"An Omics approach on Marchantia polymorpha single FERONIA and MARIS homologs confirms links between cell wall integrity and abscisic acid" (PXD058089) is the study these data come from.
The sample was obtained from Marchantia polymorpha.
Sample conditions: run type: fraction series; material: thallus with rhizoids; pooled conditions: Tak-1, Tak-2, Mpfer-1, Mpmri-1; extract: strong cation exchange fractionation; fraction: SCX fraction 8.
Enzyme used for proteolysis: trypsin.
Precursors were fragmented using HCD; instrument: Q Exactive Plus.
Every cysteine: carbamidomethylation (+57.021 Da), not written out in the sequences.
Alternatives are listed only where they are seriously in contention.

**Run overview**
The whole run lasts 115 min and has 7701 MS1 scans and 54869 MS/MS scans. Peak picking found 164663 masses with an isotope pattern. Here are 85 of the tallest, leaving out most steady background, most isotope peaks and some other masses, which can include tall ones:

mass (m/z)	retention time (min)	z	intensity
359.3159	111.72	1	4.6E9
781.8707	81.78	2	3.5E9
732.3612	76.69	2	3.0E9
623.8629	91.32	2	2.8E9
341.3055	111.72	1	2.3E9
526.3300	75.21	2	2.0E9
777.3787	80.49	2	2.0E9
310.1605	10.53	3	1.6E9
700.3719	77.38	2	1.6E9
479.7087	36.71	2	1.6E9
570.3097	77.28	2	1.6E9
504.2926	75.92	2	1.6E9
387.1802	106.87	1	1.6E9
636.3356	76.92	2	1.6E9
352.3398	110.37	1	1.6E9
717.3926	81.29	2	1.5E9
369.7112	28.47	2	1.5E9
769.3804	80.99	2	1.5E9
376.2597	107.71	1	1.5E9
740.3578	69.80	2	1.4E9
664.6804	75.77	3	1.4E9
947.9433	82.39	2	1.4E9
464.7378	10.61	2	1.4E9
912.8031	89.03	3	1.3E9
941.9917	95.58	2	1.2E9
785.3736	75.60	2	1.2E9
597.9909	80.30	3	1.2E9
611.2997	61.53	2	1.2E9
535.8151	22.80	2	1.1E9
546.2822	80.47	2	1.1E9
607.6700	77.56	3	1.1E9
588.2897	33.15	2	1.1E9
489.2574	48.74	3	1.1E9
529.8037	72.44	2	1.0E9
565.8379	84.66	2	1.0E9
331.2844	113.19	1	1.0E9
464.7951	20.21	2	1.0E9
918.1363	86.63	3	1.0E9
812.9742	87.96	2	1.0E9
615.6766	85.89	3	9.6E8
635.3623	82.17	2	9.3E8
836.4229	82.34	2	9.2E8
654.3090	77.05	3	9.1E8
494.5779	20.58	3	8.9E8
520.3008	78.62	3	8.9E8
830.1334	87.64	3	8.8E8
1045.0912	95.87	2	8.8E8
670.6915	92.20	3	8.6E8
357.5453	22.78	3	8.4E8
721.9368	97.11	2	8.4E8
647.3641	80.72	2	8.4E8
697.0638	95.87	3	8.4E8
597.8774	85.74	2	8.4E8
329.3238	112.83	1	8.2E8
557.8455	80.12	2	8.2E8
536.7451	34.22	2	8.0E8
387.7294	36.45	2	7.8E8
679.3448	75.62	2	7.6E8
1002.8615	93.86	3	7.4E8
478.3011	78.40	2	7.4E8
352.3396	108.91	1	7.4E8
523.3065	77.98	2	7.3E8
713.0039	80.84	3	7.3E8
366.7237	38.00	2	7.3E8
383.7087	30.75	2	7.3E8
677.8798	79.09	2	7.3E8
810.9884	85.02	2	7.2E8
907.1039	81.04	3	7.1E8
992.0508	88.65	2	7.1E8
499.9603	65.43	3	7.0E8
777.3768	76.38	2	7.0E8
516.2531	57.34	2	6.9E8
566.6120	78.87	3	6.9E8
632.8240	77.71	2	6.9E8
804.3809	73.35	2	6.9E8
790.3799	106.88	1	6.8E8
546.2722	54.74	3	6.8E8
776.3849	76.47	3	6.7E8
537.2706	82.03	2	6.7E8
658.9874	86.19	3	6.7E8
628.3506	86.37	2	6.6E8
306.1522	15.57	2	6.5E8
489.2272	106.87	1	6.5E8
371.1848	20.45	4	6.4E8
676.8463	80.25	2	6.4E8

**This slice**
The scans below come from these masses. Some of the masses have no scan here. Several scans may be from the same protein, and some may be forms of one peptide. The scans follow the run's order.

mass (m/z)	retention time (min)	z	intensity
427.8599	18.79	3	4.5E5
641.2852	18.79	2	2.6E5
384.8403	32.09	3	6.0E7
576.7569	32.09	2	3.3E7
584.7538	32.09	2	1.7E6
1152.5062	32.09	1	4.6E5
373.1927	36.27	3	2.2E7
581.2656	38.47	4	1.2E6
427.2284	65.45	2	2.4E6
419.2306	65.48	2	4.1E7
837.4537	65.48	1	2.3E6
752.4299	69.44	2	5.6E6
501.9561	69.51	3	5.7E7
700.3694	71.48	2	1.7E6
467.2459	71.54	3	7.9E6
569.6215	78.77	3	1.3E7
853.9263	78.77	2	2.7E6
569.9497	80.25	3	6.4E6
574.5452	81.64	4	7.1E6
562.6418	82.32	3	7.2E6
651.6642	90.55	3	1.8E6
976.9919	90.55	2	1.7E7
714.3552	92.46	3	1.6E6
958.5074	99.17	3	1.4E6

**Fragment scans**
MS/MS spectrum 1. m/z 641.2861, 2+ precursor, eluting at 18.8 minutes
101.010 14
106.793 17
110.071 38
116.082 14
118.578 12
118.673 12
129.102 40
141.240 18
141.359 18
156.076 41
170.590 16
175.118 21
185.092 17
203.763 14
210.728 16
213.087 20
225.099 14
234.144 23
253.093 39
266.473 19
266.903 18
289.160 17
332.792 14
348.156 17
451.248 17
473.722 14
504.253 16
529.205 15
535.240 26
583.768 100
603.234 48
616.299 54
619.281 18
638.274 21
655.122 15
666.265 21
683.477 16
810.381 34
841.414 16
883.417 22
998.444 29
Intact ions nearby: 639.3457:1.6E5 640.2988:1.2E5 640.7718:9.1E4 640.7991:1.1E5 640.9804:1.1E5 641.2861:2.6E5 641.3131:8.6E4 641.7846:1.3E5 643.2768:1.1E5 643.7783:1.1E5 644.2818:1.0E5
Labelled peaks: y(1) at 175.118, y(2) at 289.160, y(5) at 616.299, y(7) at 810.381, y(9) at 998.444, y(10)²⁺ at 535.240, y(11)²⁺ at 583.768, b(2) at 213.087, b(6) at 529.205, b(7) at 666.265, a(2) at 185.092, imm. H at 110.071
Shortlist:
#1 DPAGMGHPTENR: 99%

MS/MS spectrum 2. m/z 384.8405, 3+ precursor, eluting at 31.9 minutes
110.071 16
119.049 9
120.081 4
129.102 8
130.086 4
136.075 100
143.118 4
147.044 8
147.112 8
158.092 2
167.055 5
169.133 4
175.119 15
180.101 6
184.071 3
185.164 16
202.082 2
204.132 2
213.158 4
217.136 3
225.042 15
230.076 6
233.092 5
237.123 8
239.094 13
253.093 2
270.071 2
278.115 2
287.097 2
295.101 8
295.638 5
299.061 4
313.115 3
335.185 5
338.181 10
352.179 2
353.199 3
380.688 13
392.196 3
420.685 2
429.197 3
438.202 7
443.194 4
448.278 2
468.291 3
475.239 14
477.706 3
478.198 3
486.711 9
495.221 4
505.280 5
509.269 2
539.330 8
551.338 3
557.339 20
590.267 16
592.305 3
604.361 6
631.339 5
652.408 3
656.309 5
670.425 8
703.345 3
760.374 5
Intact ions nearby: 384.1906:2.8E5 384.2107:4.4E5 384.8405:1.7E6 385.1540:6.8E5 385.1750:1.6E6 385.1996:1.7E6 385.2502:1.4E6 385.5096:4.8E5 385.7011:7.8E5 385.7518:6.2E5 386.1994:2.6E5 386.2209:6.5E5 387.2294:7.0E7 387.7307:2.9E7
Labelled peaks: y(1) at 175.119, y(2) at 338.181, y(3) at 475.239, y(4) at 590.267, y(4)²⁺ at 295.638, y(5) at 703.345, y(5)²⁺ at 352.179, y(6) at 760.374, y(6)²⁺ at 380.688, y(7)²⁺ at 438.202, y(8)²⁺ at 495.221, b(2) at 278.115, y(1)-NH3 at 158.092, y(7)-H2O²⁺ at 429.197, y(8)-NH3²⁺ at 486.711, internal ND-CO at 202.082, internal ND at 230.076, internal DH at 253.093, internal NDG at 287.097, imm. H at 110.071, imm. Y at 136.075
Shortlist:
#1 YNDGLDHYR: 99%

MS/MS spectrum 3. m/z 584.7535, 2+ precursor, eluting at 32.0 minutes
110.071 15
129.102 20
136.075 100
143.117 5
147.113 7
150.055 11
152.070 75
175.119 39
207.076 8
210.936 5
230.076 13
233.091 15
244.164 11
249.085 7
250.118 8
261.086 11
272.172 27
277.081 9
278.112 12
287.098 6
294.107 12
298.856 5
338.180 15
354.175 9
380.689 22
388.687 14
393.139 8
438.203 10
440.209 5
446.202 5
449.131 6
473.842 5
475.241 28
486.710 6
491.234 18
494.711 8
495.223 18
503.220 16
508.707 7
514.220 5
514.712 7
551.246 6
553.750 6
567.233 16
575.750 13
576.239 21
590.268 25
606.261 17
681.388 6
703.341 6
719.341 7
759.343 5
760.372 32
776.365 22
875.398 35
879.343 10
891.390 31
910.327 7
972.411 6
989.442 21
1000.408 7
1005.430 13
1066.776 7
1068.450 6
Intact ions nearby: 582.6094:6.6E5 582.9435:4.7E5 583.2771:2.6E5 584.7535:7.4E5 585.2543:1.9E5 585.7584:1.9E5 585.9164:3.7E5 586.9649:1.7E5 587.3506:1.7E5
Relative to scan 2, this peptide measures about 15.99 Da heavier. The peaks in common include scan 2's b(2), y(1) and y(2). Moved by the same mass, divided by the ion's charge: that scan's y(3) to 491.234, y(4) to 606.261, y(5) to 719.341, y(6) to 776.365, y(6)²⁺ to 388.687.
Labelled peaks: y(1) at 175.119, y(2) at 338.180, y(3) at 491.234, y(4) at 606.261, y(5) at 719.341, y(6) at 776.365, y(6)²⁺ at 388.687, y(7) at 891.390, y(7)²⁺ at 446.202, y(8) at 1005.430, y(8)²⁺ at 503.220, b(2) at 278.112, b(3) at 393.139, y(6)-NH3 at 759.343, y(8)-NH3²⁺ at 494.711, b(2)-NH3 at 261.086, a(2) at 250.118, parent-H2O²⁺ at 575.750, parent-NH3²⁺ at 576.239, internal ND at 230.076, internal NDG at 287.098, imm. H at 110.071, imm. Y at 136.075
Shortlist:
#1 YNDGLDH[Oxidation]YR: 70%
#2 anything else: 30%

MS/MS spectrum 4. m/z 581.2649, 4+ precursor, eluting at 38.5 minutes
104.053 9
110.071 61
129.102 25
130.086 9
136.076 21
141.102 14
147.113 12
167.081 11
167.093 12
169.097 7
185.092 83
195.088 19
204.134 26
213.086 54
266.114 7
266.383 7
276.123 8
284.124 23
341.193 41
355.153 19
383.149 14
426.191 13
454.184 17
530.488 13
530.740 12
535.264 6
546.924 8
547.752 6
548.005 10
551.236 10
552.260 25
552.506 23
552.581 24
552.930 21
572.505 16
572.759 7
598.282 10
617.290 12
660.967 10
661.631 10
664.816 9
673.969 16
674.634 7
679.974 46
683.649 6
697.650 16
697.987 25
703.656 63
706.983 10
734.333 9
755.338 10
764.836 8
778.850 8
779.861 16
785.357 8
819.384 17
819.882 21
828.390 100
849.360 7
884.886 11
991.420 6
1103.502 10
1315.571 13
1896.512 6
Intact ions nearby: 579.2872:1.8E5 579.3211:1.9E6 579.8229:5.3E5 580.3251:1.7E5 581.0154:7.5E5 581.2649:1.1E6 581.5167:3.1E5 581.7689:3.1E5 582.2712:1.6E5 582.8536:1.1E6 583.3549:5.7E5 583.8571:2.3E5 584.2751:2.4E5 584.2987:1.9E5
Labelled peaks: y(1) at 147.113, y(2) at 204.134, y(3) at 341.193, y(11)²⁺ at 664.816, y(13)²⁺ at 779.861, y(14)²⁺ at 828.390, y(15)³⁺ at 598.282, y(16)³⁺ at 617.290, y(18)³⁺ at 679.974, y(19)³⁺ at 703.656, y(20)²⁺ at 1103.502, y(20)⁴⁺ at 552.260, b(2) at 213.086, b(3) at 284.124, b(16)²⁺ at 884.886, y(1)-H2O at 129.102, y(1)-NH3 at 130.086, y(5)-H2O at 535.264, y(14)-H2O²⁺ at 819.384, y(14)-NH3²⁺ at 819.882, b(3)-H2O at 266.114, a(2) at 185.092, internal PA-CO at 141.102, internal GH-CO at 167.093, internal PA at 169.097, internal GH at 195.088, internal GMGH at 383.149, internal PAGMGH at 551.236, imm. M at 104.053, imm. H at 110.071, imm. Y at 136.076, y(20)⁴⁺ M+1 at 552.506
Shortlist:
#1 DPAGMGHPTENRDLYNPDHGK as its M+1 isotope: 99%

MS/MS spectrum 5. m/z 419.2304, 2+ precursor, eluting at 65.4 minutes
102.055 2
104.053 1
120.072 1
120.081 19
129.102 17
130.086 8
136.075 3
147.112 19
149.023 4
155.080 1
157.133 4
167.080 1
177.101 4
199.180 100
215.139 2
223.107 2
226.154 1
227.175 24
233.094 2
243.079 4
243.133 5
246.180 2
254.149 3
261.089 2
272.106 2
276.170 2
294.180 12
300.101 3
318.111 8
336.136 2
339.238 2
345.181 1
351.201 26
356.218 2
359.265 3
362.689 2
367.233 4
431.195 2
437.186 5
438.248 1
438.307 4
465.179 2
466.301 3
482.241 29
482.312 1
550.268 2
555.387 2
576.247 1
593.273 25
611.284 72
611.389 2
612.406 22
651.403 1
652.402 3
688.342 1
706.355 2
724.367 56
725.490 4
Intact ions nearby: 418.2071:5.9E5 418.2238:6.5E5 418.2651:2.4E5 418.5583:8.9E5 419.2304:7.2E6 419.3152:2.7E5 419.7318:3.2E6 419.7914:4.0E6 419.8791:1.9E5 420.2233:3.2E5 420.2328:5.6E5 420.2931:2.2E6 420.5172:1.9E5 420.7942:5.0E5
Labelled peaks: y(1) at 147.112, y(2) at 294.180, y(3) at 351.201, y(4) at 482.241, y(5) at 611.284, y(6) at 724.367, y(6)²⁺ at 362.689, b(2) at 227.175, b(3) at 356.218, y(1)-H2O at 129.102, y(1)-NH3 at 130.086, y(2)-H2O at 276.170, y(5)-H2O at 593.273, y(6)-H2O at 706.355, a(2) at 199.180, internal LE-CO at 215.139, internal EM-CO at 233.094, internal EM-H2O at 243.079, internal LE at 243.133, internal EM at 261.089, internal EMG-H2O at 300.101, internal EMG at 318.111, internal MGF at 336.136, internal LEMG at 431.195, internal EMGF at 465.179, imm. E at 102.055, imm. M at 104.053, imm. F at 120.081
Shortlist:
#1 LLEMGFK: 99%

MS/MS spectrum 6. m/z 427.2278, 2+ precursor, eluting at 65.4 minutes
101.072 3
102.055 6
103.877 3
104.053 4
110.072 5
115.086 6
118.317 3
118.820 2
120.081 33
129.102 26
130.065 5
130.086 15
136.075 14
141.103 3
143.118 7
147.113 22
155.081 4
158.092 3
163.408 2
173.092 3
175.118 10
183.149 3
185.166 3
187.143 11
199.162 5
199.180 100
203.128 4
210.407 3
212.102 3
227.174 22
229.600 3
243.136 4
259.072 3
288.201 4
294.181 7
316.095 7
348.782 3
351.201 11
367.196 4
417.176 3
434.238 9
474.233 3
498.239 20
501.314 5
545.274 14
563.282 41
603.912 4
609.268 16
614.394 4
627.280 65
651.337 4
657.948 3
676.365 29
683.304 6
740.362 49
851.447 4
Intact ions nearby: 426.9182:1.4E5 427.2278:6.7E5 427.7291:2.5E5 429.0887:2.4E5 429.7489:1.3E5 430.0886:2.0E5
Against scan 5, the neutral mass is about 15.99 Da heavier. Shared peaks include that scan's b(2), y(1), y(2) and y(3). Shifted by that mass: that scan's y(4) to 498.239, y(5) to 627.280, y(6) to 740.362.
Labelled peaks: y(1) at 147.113, y(2) at 294.181, y(3) at 351.201, y(4) at 498.239, y(5) at 627.280, y(6) at 740.362, b(2) at 227.174, y(1)-H2O at 129.102, y(1)-NH3 at 130.086, y(4)-CH4SO at 434.238, y(5)-CH4SO at 563.282, y(5)-H2O at 609.268, y(6)-CH4SO at 676.365, a(2) at 199.180, internal LE at 243.136, imm. E at 102.055, imm. M at 104.053, imm. F at 120.081
Shortlist:
#1 LLEM[Oxidation]GFK: 99%

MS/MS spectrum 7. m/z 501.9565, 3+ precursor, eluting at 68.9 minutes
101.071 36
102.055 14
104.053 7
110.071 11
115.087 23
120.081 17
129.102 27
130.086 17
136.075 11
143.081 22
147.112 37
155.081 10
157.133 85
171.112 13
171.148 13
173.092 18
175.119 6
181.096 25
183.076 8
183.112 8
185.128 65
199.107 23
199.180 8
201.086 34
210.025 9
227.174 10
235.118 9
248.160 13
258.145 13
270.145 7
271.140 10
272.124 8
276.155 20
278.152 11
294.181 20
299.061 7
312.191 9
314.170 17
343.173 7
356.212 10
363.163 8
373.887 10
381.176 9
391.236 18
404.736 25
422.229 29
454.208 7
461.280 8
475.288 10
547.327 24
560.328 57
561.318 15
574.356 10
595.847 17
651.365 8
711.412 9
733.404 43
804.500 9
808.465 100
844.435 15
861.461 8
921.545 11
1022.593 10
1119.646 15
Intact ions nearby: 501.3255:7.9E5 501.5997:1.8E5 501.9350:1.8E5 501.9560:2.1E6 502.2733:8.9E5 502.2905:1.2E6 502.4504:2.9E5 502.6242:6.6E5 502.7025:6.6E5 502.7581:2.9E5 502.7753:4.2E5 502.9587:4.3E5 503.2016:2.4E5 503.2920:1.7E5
Labelled peaks: y(1) at 147.112, y(2) at 248.160, y(4) at 475.288, y(5) at 574.356, y(6) at 711.412, y(6)²⁺ at 356.212, y(7) at 808.465, y(7)²⁺ at 404.736, y(8) at 921.545, y(8)²⁺ at 461.280, y(9) at 1022.593, y(10) at 1119.646, y(10)²⁺ at 560.328, y(11)²⁺ at 595.847, b(2) at 185.128, b(3) at 314.170, y(1)-H2O at 129.102, y(1)-NH3 at 130.086, y(12)-H2O²⁺ at 651.365, a(2) at 157.133, internal PT-CO at 171.112, internal AE-CO at 173.092, internal PT-H2O at 181.096, internal AE-H2O at 183.076, internal PT at 199.107, internal AE at 201.086, internal PH at 235.118, internal APT at 270.145, internal AEA at 272.124, internal PTL-H2O at 294.181, internal PTL at 312.191, imm. E at 102.055, imm. H at 110.071
Shortlist:
#1 LAEAPTLPHVNITK: 99%
Likely interfering peptide: AAQWGVLMK/2 at m/z 502.27, with b(2) at 143.081, b(3) at 271.140, y(2) at 278.152, y(3) at 391.236, y(5) at 547.327, y(6) at 733.404, y(7) at 861.461

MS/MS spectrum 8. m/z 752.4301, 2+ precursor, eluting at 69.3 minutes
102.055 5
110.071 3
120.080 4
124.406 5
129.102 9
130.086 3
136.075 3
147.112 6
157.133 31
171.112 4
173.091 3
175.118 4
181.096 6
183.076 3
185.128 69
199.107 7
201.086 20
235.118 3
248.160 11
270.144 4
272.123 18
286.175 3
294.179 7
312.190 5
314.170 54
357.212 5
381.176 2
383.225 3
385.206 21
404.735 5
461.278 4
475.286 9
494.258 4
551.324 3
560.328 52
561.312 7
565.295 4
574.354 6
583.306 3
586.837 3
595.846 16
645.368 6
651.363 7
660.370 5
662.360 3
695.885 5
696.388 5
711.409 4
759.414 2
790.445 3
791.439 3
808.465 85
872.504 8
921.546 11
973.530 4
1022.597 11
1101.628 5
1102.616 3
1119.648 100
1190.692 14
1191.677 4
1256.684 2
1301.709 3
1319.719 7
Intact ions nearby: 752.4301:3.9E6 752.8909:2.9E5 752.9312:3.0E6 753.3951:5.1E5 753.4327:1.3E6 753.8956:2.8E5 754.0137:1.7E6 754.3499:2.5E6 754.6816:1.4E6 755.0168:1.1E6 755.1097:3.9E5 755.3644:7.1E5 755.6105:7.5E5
Same neutral mass as scan 7, at another charge and at about the same time. The peaks in common include that scan's y(7), y(7)²⁺, y(8), y(8)²⁺, y(9), y(10), y(10)²⁺ and y(11)²⁺.
Labelled peaks: y(1) at 147.112, y(2) at 248.160, y(4) at 475.286, y(5) at 574.354, y(6) at 711.409, y(7) at 808.465, y(7)²⁺ at 404.735, y(8) at 921.546, y(8)²⁺ at 461.278, y(9) at 1022.597, y(10) at 1119.648, y(10)²⁺ at 560.328, y(11) at 1190.692, y(11)²⁺ at 595.846, y(12) at 1319.719, y(12)²⁺ at 660.370, y(13)²⁺ at 695.885, b(2) at 185.128, b(3) at 314.170, b(4) at 385.206, b(6) at 583.306, b(7) at 696.388, b(12) at 1256.684, y(1)-H2O at 129.102, y(1)-NH3 at 130.086, y(7)-NH3 at 791.439, y(10)-H2O at 1101.628, y(10)-NH3 at 1102.616, y(10)-H2O²⁺ at 551.324, y(11)-H2O²⁺ at 586.837, y(12)-H2O at 1301.709, y(12)-H2O²⁺ at 651.363, b(6)-H2O at 565.295, a(2) at 157.133, a(3) at 286.175, a(4) at 357.212, internal PT-CO at 171.112, internal AE-CO at 173.091, internal PT-H2O at 181.096, internal AE-H2O at 183.076, internal PT at 199.107, internal AE at 201.086, internal PH at 235.118, internal APT at 270.144, internal AEA at 272.123, internal PTL-H2O at 294.179, internal PTL at 312.190, internal APTL at 383.225, internal PHVNI at 561.312, internal PTLPHV at 645.368, internal PHVNIT at 662.360, imm. E at 102.055, imm. H at 110.071
Shortlist:
#1 LAEAPTLPHVNITK: 99%

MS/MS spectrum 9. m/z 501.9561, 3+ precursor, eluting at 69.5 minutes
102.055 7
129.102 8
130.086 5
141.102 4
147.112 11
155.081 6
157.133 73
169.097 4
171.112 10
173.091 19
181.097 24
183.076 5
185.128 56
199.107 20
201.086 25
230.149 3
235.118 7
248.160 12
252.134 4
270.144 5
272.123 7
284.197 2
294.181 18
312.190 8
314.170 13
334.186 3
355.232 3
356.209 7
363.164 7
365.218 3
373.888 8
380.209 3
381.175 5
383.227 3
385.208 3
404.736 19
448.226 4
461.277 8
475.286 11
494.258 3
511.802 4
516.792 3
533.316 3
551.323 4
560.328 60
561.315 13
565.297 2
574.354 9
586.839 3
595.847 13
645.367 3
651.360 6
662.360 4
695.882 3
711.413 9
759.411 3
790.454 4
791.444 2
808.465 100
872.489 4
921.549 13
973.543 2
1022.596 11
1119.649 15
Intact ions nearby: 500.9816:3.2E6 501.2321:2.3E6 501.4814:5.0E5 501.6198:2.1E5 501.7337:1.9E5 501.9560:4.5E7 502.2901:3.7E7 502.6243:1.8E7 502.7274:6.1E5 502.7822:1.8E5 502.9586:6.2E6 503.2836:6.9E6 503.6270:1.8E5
The same neutral mass as scan 8, in a different charge state and at about the same time. Shared peaks include that scan's y(7)²⁺, y(8), y(8)²⁺, y(9), y(10), y(10)²⁺, y(11)²⁺ and y(13)²⁺.
Labelled peaks: y(1) at 147.112, y(2) at 248.160, y(4) at 475.286, y(5) at 574.354, y(6) at 711.413, y(6)²⁺ at 356.209, y(7) at 808.465, y(7)²⁺ at 404.736, y(8) at 921.549, y(8)²⁺ at 461.277, y(9) at 1022.596, y(9)²⁺ at 511.802, y(10) at 1119.649, y(10)²⁺ at 560.328, y(11)²⁺ at 595.847, y(13)²⁺ at 695.882, b(2) at 185.128, b(3) at 314.170, b(4) at 385.208, y(1)-H2O at 129.102, y(1)-NH3 at 130.086, y(2)-H2O at 230.149, y(7)-H2O at 790.454, y(7)-NH3 at 791.444, y(10)-H2O²⁺ at 551.323, y(11)-H2O²⁺ at 586.839, y(12)-H2O²⁺ at 651.360, b(6)-H2O at 565.297, a(2) at 157.133, internal AP-CO at 141.102, internal AP at 169.097, internal PT-CO at 171.112, internal AE-CO at 173.091, internal PT-H2O at 181.097, internal AE-H2O at 183.076, internal PT at 199.107, internal AE at 201.086, internal PH at 235.118, internal APT-H2O at 252.134, internal APT at 270.144, internal AEA at 272.123, internal PTL-H2O at 294.181, internal PTL at 312.190, internal PHV at 334.186, internal APTL at 383.227, internal PHVN at 448.226, internal PHVNI at 561.315, internal PTLPHV at 645.367, internal PHVNIT at 662.360, imm. E at 102.055
Shortlist:
#1 LAEAPTLPHVNITK: 99%

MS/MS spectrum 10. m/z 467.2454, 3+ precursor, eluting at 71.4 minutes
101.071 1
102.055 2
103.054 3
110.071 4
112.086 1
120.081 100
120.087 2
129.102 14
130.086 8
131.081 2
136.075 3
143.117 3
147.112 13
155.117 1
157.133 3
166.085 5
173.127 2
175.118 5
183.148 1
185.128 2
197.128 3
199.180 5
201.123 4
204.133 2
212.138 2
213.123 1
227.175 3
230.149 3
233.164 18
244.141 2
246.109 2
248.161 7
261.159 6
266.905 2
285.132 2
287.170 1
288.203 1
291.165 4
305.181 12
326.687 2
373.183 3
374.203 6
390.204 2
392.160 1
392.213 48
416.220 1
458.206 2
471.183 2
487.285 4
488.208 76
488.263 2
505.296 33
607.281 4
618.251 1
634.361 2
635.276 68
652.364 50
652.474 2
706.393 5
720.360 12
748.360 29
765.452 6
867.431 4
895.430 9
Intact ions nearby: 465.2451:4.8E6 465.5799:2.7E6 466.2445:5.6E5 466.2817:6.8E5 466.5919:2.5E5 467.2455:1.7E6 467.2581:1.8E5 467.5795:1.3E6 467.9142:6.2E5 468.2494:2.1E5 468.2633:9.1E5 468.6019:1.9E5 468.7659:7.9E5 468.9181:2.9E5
Labelled peaks: y(1) at 147.112, y(2) at 248.161, y(3) at 305.181, y(4) at 392.213, y(5) at 505.296, y(6) at 652.364, y(6)²⁺ at 326.687, y(7) at 765.452, b(2) at 244.141, b(3) at 373.183, b(4) at 488.208, b(5) at 635.276, b(6) at 748.360, b(7) at 895.430, y(1)-H2O at 129.102, y(1)-NH3 at 130.086, y(2)-H2O at 230.149, y(3)-H2O at 287.170, y(4)-H2O at 374.203, y(5)-H2O at 487.285, b(4)-NH3 at 471.183, b(5)-NH3 at 618.251, a(5) at 607.281, a(6) at 720.360, a(7) at 867.431, internal IS-CO at 173.127, internal IS at 201.123, internal FL-CO at 233.164, internal SGT at 246.109, internal FL at 261.159, imm. E at 102.055, imm. R-NH3 at 112.086, imm. F at 120.081
Shortlist:
#1 RSEDFLFISGTK: 99%

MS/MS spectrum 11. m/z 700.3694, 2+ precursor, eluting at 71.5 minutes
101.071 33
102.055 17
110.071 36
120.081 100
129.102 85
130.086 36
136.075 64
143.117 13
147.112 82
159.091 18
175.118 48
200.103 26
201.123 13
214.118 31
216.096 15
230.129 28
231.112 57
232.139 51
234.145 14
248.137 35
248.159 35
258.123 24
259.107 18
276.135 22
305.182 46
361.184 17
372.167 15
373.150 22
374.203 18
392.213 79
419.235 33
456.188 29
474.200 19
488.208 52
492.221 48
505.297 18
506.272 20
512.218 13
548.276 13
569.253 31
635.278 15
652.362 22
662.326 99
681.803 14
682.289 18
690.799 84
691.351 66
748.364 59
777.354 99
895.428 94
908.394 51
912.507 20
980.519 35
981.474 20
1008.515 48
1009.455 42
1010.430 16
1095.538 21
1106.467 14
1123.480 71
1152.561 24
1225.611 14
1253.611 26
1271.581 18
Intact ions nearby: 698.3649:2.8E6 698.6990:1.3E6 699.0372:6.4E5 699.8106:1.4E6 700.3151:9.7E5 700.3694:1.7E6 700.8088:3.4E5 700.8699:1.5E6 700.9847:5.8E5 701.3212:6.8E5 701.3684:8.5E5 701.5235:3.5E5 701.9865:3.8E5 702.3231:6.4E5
The same neutral mass as scan 10, in a different charge state and at about the same time. Shared peaks include that scan's b(6), b(7), y(1), y(2), y(3), y(4), y(5) and y(6).
Labelled peaks: y(1) at 147.112, y(2) at 248.159, y(3) at 305.182, y(4) at 392.213, y(5) at 505.297, y(6) at 652.362, y(8) at 912.507, b(4) at 488.208, b(5) at 635.278, b(6) at 748.364, b(7) at 895.428, b(8) at 1008.515, b(9) at 1095.538, b(9)²⁺ at 548.276, b(10) at 1152.561, b(11) at 1253.611, y(1)-H2O at 129.102, y(1)-NH3 at 130.086, y(4)-H2O at 374.203, y(11)-H2O at 1225.611, a(8) at 980.519, parent-H2O²⁺ at 691.351, imm. E at 102.055, imm. F at 120.081
Shortlist:
#1 RSEDFLFISGTK: 90%
Likely interfering peptide: QFNTMDGIMEGR/2 at m/z 699.81, with y(1) at 175.118, y(2) at 232.139, b(2) at 276.135, y(3) at 361.184, y(4) at 492.221, y(6) at 662.326, y(7) at 777.354, y(8) at 908.394, y(10) at 1123.480

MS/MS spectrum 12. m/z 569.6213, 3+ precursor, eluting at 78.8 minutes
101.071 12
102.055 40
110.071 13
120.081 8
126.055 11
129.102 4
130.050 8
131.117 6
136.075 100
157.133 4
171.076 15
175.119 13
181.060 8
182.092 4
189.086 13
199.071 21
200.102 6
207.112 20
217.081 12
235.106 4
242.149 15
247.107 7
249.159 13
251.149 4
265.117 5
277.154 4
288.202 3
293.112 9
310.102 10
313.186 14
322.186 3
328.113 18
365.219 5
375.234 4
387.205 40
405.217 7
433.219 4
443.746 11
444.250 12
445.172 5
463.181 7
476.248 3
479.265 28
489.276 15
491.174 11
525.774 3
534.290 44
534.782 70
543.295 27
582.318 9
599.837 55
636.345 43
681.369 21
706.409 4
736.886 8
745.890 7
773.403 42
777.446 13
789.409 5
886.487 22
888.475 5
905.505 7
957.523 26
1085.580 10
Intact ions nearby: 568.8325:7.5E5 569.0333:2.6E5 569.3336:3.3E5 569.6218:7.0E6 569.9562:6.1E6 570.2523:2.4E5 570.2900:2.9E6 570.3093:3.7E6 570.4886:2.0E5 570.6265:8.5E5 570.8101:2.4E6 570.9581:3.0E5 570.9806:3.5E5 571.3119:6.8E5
Labelled peaks: y(1) at 175.119, y(2) at 288.202, y(3) at 375.234, y(4) at 489.276, y(5) at 636.345, y(6) at 773.403, y(6)²⁺ at 387.205, y(7) at 886.487, y(7)²⁺ at 443.746, y(8) at 957.523, y(8)²⁺ at 479.265, y(9) at 1085.580, y(9)²⁺ at 543.295, y(10)²⁺ at 599.837, y(11)²⁺ at 681.369, y(12)²⁺ at 745.890, y(13)²⁺ at 789.409, b(2) at 217.081, y(9)-H2O²⁺ at 534.290, y(9)-NH3²⁺ at 534.782, y(12)-H2O²⁺ at 736.886, b(2)-H2O at 199.071, b(3)-H2O at 328.113, b(4)-H2O at 491.174, a(1) at 102.055, a(2) at 189.086, internal QA at 200.102, internal LQ at 242.149, internal YL-CO at 249.159, internal LH at 251.149, internal EY-CO at 265.117, internal YL at 277.154, internal EY at 293.112, internal LQA at 313.186, internal ALH at 322.186, internal YLQA at 476.248, imm. Q at 101.071, imm. H at 110.071, imm. F at 120.081, imm. Y at 136.075, y(7)²⁺ M+1 at 444.250
Shortlist:
#1 ESEYLQALHFNSIR: 99%
Likely interfering peptide: SFQAELVFAK/2 at m/z 570.31, with b(2) at 235.106, y(3) at 365.219, y(6) at 706.409, y(7) at 777.446, y(8) at 905.505

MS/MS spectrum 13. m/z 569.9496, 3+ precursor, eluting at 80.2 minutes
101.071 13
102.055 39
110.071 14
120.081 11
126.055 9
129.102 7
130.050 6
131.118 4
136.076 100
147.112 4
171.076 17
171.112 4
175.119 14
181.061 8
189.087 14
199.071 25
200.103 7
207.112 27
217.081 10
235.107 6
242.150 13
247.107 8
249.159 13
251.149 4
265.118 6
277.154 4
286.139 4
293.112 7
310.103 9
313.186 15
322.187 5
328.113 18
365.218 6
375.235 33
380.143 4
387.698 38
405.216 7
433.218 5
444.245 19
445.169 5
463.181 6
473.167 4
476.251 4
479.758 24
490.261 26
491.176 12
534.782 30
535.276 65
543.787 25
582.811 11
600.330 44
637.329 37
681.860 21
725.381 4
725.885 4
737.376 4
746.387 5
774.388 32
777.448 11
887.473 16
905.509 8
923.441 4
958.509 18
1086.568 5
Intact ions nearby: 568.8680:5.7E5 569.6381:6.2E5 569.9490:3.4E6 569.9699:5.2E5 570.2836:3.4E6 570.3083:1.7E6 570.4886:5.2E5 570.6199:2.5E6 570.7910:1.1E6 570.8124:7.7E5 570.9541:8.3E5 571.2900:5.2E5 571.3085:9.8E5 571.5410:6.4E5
Compared with scan 12, this peptide measures about 0.98 Da heavier. Recurring here: that scan's b(2), y(1) and y(3). Moved by the same mass, divided by the ion's charge: that scan's y(4) to 490.261, y(5) to 637.329, y(6) to 774.388, y(6)²⁺ to 387.698, y(7) to 887.473.
Labelled peaks: y(1) at 175.119, y(3) at 375.235, y(4) at 490.261, y(5) at 637.329, y(6) at 774.388, y(6)²⁺ at 387.698, y(7) at 887.473, y(8) at 958.509, y(8)²⁺ at 479.758, y(9) at 1086.568, y(9)²⁺ at 543.787, y(10)²⁺ at 600.330, y(11)²⁺ at 681.860, y(12)²⁺ at 746.387, b(2) at 217.081, y(9)-H2O²⁺ at 534.782, y(9)-NH3²⁺ at 535.276, y(12)-H2O²⁺ at 737.376, b(2)-H2O at 199.071, b(3)-H2O at 328.113, b(4)-H2O at 491.176, a(1) at 102.055, a(2) at 189.087, internal QA at 200.103, internal LQ at 242.150, internal YL-CO at 249.159, internal LH at 251.149, internal EY-CO at 265.118, internal YL at 277.154, internal EY at 293.112, internal LQA at 313.186, internal ALH at 322.187, internal SEY at 380.143, internal YLQA at 476.251, imm. Q at 101.071, imm. H at 110.071, imm. F at 120.081, imm. Y at 136.076
Shortlist:
#1 ESEYLQALHFN[Deamidated]SIR: 99%

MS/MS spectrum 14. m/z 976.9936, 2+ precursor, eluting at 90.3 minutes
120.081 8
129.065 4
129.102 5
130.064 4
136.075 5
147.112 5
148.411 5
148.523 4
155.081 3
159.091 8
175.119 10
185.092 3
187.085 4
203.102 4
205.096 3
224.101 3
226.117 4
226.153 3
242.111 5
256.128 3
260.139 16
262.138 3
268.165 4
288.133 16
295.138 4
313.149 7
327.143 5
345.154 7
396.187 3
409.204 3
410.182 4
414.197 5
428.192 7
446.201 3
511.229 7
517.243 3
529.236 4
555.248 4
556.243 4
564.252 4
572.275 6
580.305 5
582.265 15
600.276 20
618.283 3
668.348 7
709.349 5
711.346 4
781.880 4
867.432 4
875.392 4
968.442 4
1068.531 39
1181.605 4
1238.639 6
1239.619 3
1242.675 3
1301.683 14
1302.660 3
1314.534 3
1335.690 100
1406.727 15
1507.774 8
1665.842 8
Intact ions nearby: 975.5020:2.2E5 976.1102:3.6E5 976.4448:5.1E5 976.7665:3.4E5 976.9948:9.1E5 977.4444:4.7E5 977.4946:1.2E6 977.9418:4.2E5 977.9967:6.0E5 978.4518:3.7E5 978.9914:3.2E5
Labelled peaks: y(1) at 175.119, y(4) at 580.305, y(5) at 709.349, y(8) at 1068.531, y(9) at 1181.605, y(10) at 1238.639, y(11) at 1335.690, y(11)²⁺ at 668.348, y(12) at 1406.727, y(13) at 1507.774, y(15) at 1665.842, b(2) at 288.133, b(3) at 345.154, b(4) at 446.201, b(6) at 618.283, b(3)-H2O at 327.143, b(4)-H2O at 428.192, b(5)-H2O at 529.236, b(6)-H2O at 600.276, b(9)-H2O at 867.432, a(2) at 260.139, internal PG at 155.081, internal TT-H2O at 185.092, internal TT at 203.102, internal APG at 226.117, internal PGL at 268.165, imm. Y at 136.075, imm. W at 159.091
Shortlist:
#1 TWGTTAPGLPYVEEYIR: 99%

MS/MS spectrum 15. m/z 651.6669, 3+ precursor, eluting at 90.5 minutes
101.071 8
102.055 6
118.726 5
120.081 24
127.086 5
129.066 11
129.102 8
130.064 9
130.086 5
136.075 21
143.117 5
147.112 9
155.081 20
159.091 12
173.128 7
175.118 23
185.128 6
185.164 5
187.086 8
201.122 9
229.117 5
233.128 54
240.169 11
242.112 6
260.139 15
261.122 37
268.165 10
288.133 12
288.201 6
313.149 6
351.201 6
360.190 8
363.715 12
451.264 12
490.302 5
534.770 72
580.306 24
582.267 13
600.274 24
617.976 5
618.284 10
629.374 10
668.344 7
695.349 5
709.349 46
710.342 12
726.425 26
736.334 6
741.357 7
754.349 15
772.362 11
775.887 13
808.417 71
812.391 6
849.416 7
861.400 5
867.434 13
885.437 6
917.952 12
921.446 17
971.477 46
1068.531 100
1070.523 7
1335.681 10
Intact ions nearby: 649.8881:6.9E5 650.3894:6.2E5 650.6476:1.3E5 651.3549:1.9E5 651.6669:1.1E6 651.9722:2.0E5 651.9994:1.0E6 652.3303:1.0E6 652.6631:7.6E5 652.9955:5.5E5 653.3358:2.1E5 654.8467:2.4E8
The same neutral mass as scan 14, at another charge and at about the same time. Shared peaks include scan 14's b(2), b(6), y(1), y(4), y(5), y(8), y(11) and y(11)²⁺.
Labelled peaks: y(1) at 175.118, y(2) at 288.201, y(3) at 451.264, y(4) at 580.306, y(5) at 709.349, y(6) at 808.417, y(7) at 971.477, y(8) at 1068.531, y(8)²⁺ at 534.770, y(11) at 1335.681, y(11)²⁺ at 668.344, y(16)³⁺ at 617.976, b(2) at 288.133, b(6) at 618.284, b(8) at 772.362, b(9) at 885.437, y(12)-NH3²⁺ at 695.349, y(16)-NH3²⁺ at 917.952, b(6)-H2O at 600.274, b(8)-H2O at 754.349, b(9)-H2O at 867.434, a(2) at 260.139, internal PG-CO at 127.086, internal PG at 155.081, internal VE-CO at 201.122, internal VE at 229.117, internal PY-CO at 233.128, internal PY at 261.122, internal PGL at 268.165, internal PYV at 360.190, imm. E at 102.055, imm. Y at 136.075, imm. W at 159.091
Shortlist:
#1 TWGTTAPGLPYVEEYIR: 90%

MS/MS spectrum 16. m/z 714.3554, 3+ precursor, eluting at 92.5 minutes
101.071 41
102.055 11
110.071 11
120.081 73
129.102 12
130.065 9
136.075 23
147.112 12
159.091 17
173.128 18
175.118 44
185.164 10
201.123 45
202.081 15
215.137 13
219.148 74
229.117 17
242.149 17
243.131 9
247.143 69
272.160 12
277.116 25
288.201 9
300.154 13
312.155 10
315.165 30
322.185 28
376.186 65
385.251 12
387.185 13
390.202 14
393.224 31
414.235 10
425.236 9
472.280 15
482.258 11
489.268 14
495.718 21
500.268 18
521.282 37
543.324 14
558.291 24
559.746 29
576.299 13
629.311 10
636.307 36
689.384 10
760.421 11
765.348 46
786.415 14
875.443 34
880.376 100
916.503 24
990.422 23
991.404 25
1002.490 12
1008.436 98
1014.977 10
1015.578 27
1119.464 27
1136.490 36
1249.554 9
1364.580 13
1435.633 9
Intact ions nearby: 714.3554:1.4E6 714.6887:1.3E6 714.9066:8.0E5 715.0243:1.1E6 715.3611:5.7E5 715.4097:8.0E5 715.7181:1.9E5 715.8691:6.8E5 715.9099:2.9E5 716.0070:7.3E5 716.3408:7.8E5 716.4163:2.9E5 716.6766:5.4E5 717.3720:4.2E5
Labelled peaks: y(1) at 175.118, y(2) at 288.201, y(3) at 385.251, y(4) at 472.280, y(5) at 543.324, y(5)²⁺ at 272.160, y(7) at 786.415, y(9) at 1002.490, y(10)²⁺ at 558.291, b(2) at 229.117, b(3)-CH4SO at 312.155, b(8)-H2O at 1008.436, a(2) at 201.123, imm. E at 102.055, imm. H at 110.071, imm. W at 159.091
Shortlist:
#1 IDM[Oxidation]EWVHVLSEGWASPLR: 90%

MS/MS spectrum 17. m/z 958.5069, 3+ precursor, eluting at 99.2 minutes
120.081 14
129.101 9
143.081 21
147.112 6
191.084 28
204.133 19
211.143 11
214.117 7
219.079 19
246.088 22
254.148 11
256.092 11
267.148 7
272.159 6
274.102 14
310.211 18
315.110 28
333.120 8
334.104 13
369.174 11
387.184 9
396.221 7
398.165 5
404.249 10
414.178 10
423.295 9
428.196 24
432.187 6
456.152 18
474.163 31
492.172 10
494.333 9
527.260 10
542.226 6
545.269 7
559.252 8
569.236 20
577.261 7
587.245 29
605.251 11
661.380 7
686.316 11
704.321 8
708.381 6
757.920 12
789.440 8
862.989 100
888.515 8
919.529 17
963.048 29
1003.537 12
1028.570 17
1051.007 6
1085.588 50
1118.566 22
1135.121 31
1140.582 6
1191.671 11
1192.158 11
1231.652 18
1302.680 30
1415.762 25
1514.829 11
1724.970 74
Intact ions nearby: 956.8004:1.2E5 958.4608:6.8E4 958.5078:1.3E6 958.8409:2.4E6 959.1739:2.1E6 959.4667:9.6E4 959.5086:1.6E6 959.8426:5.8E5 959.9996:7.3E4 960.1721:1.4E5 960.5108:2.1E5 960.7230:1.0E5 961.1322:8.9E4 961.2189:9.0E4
Labelled peaks: y(1) at 147.112, y(2) at 204.133, y(4) at 404.249, y(5)²⁺ at 267.148, y(6) at 661.380, y(7) at 789.440, y(8) at 888.515, y(9) at 1003.537, y(10) at 1118.566, y(11) at 1231.652, y(12) at 1302.680, y(13) at 1415.762, y(13)²⁺ at 708.381, y(14) at 1514.829, y(14)²⁺ at 757.920, y(16) at 1724.970, y(16)²⁺ at 862.989, y(17)²⁺ at 919.529, y(18)²⁺ at 963.048, y(19)²⁺ at 1028.570, y(20)²⁺ at 1085.588, y(21)²⁺ at 1135.121, y(22)²⁺ at 1191.671, b(2) at 219.079, b(3) at 334.104, b(5) at 492.172, b(6) at 605.251, b(7) at 704.321, y(1)-H2O at 129.101, b(5)-H2O at 474.163, b(6)-H2O at 587.245, b(7)-H2O at 686.316, a(2) at 191.084, a(6) at 577.261, internal IP at 211.143, internal VN at 214.117, internal NM at 246.088, internal GTL-H2O at 254.148, internal DGT-H2O at 256.092, internal GTL at 272.159, internal DGT at 274.102, internal PIV at 310.211, internal NMS-H2O at 315.110, internal NMS at 333.120, internal DGTL at 387.184, internal IPIV at 423.295, internal VNMS at 432.187, internal PIVLA at 494.333
Shortlist:
#1 SMDGTLVNMSIPIVLAIDDVQKESIGK: 99%

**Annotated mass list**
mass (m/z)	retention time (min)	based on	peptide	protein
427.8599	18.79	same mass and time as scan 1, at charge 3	DPAGMGHPTENR	sulfate adenylyltransferase (A0A176VUX1)
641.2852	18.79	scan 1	DPAGMGHPTENR	sulfate adenylyltransferase (A0A176VUX1)
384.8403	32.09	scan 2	YNDGLDHYR	sulfate adenylyltransferase (A0A176VUX1)
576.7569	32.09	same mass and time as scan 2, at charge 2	YNDGLDHYR	sulfate adenylyltransferase (A0A176VUX1)
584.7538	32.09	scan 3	YNDGLDH[Oxidation]YR (uncertain)	sulfate adenylyltransferase (A0A176VUX1), if the peptide is right
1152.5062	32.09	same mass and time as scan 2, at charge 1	YNDGLDHYR	sulfate adenylyltransferase (A0A176VUX1)
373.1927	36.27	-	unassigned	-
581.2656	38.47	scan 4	DPAGMGHPTENRDLYNPDHGK as its M+1 isotope	sulfate adenylyltransferase (A0A176VUX1)
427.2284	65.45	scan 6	LLEM[Oxidation]GFK	sulfate adenylyltransferase (A0A176VUX1)
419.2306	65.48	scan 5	LLEMGFK	sulfate adenylyltransferase (A0A176VUX1)
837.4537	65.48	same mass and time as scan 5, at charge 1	LLEMGFK	sulfate adenylyltransferase (A0A176VUX1)
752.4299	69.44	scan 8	LAEAPTLPHVNITK	sulfate adenylyltransferase (A0A176VUX1)
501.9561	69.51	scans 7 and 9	LAEAPTLPHVNITK	sulfate adenylyltransferase (A0A176VUX1)
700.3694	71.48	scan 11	RSEDFLFISGTK	sulfate adenylyltransferase (A0A176VUX1)
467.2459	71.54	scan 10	RSEDFLFISGTK	sulfate adenylyltransferase (A0A176VUX1)
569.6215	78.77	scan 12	ESEYLQALHFNSIR	sulfate adenylyltransferase (A0A176VUX1)
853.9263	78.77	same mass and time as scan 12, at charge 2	ESEYLQALHFNSIR	sulfate adenylyltransferase (A0A176VUX1)
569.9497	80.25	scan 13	ESEYLQALHFN[Deamidated]SIR	sulfate adenylyltransferase (A0A176VUX1)
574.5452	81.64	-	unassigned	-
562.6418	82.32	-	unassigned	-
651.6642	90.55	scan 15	TWGTTAPGLPYVEEYIR	sulfate adenylyltransferase (A0A176VUX1)
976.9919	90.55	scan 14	TWGTTAPGLPYVEEYIR	sulfate adenylyltransferase (A0A176VUX1)
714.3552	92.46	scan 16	IDM[Oxidation]EWVHVLSEGWASPLR	sulfate adenylyltransferase (A0A176VUX1)
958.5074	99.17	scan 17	SMDGTLVNMSIPIVLAIDDVQKESIGK	sulfate adenylyltransferase (A0A176VUX1)

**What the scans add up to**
- Scans 1, 2, 4, 5, 6, 7, 8, 9, 10, 11, 12, 13, 14, 15, 16 and 17: 10 peptides of sulfate adenylyltransferase (AXG93_2767s1070, A0A176VUX1). These scans cover residues 108-139, 144-184, 219-235, 254-262, 304-310, 388-408 and 444-455 of its 512 residues. Scan 3 may belong here too.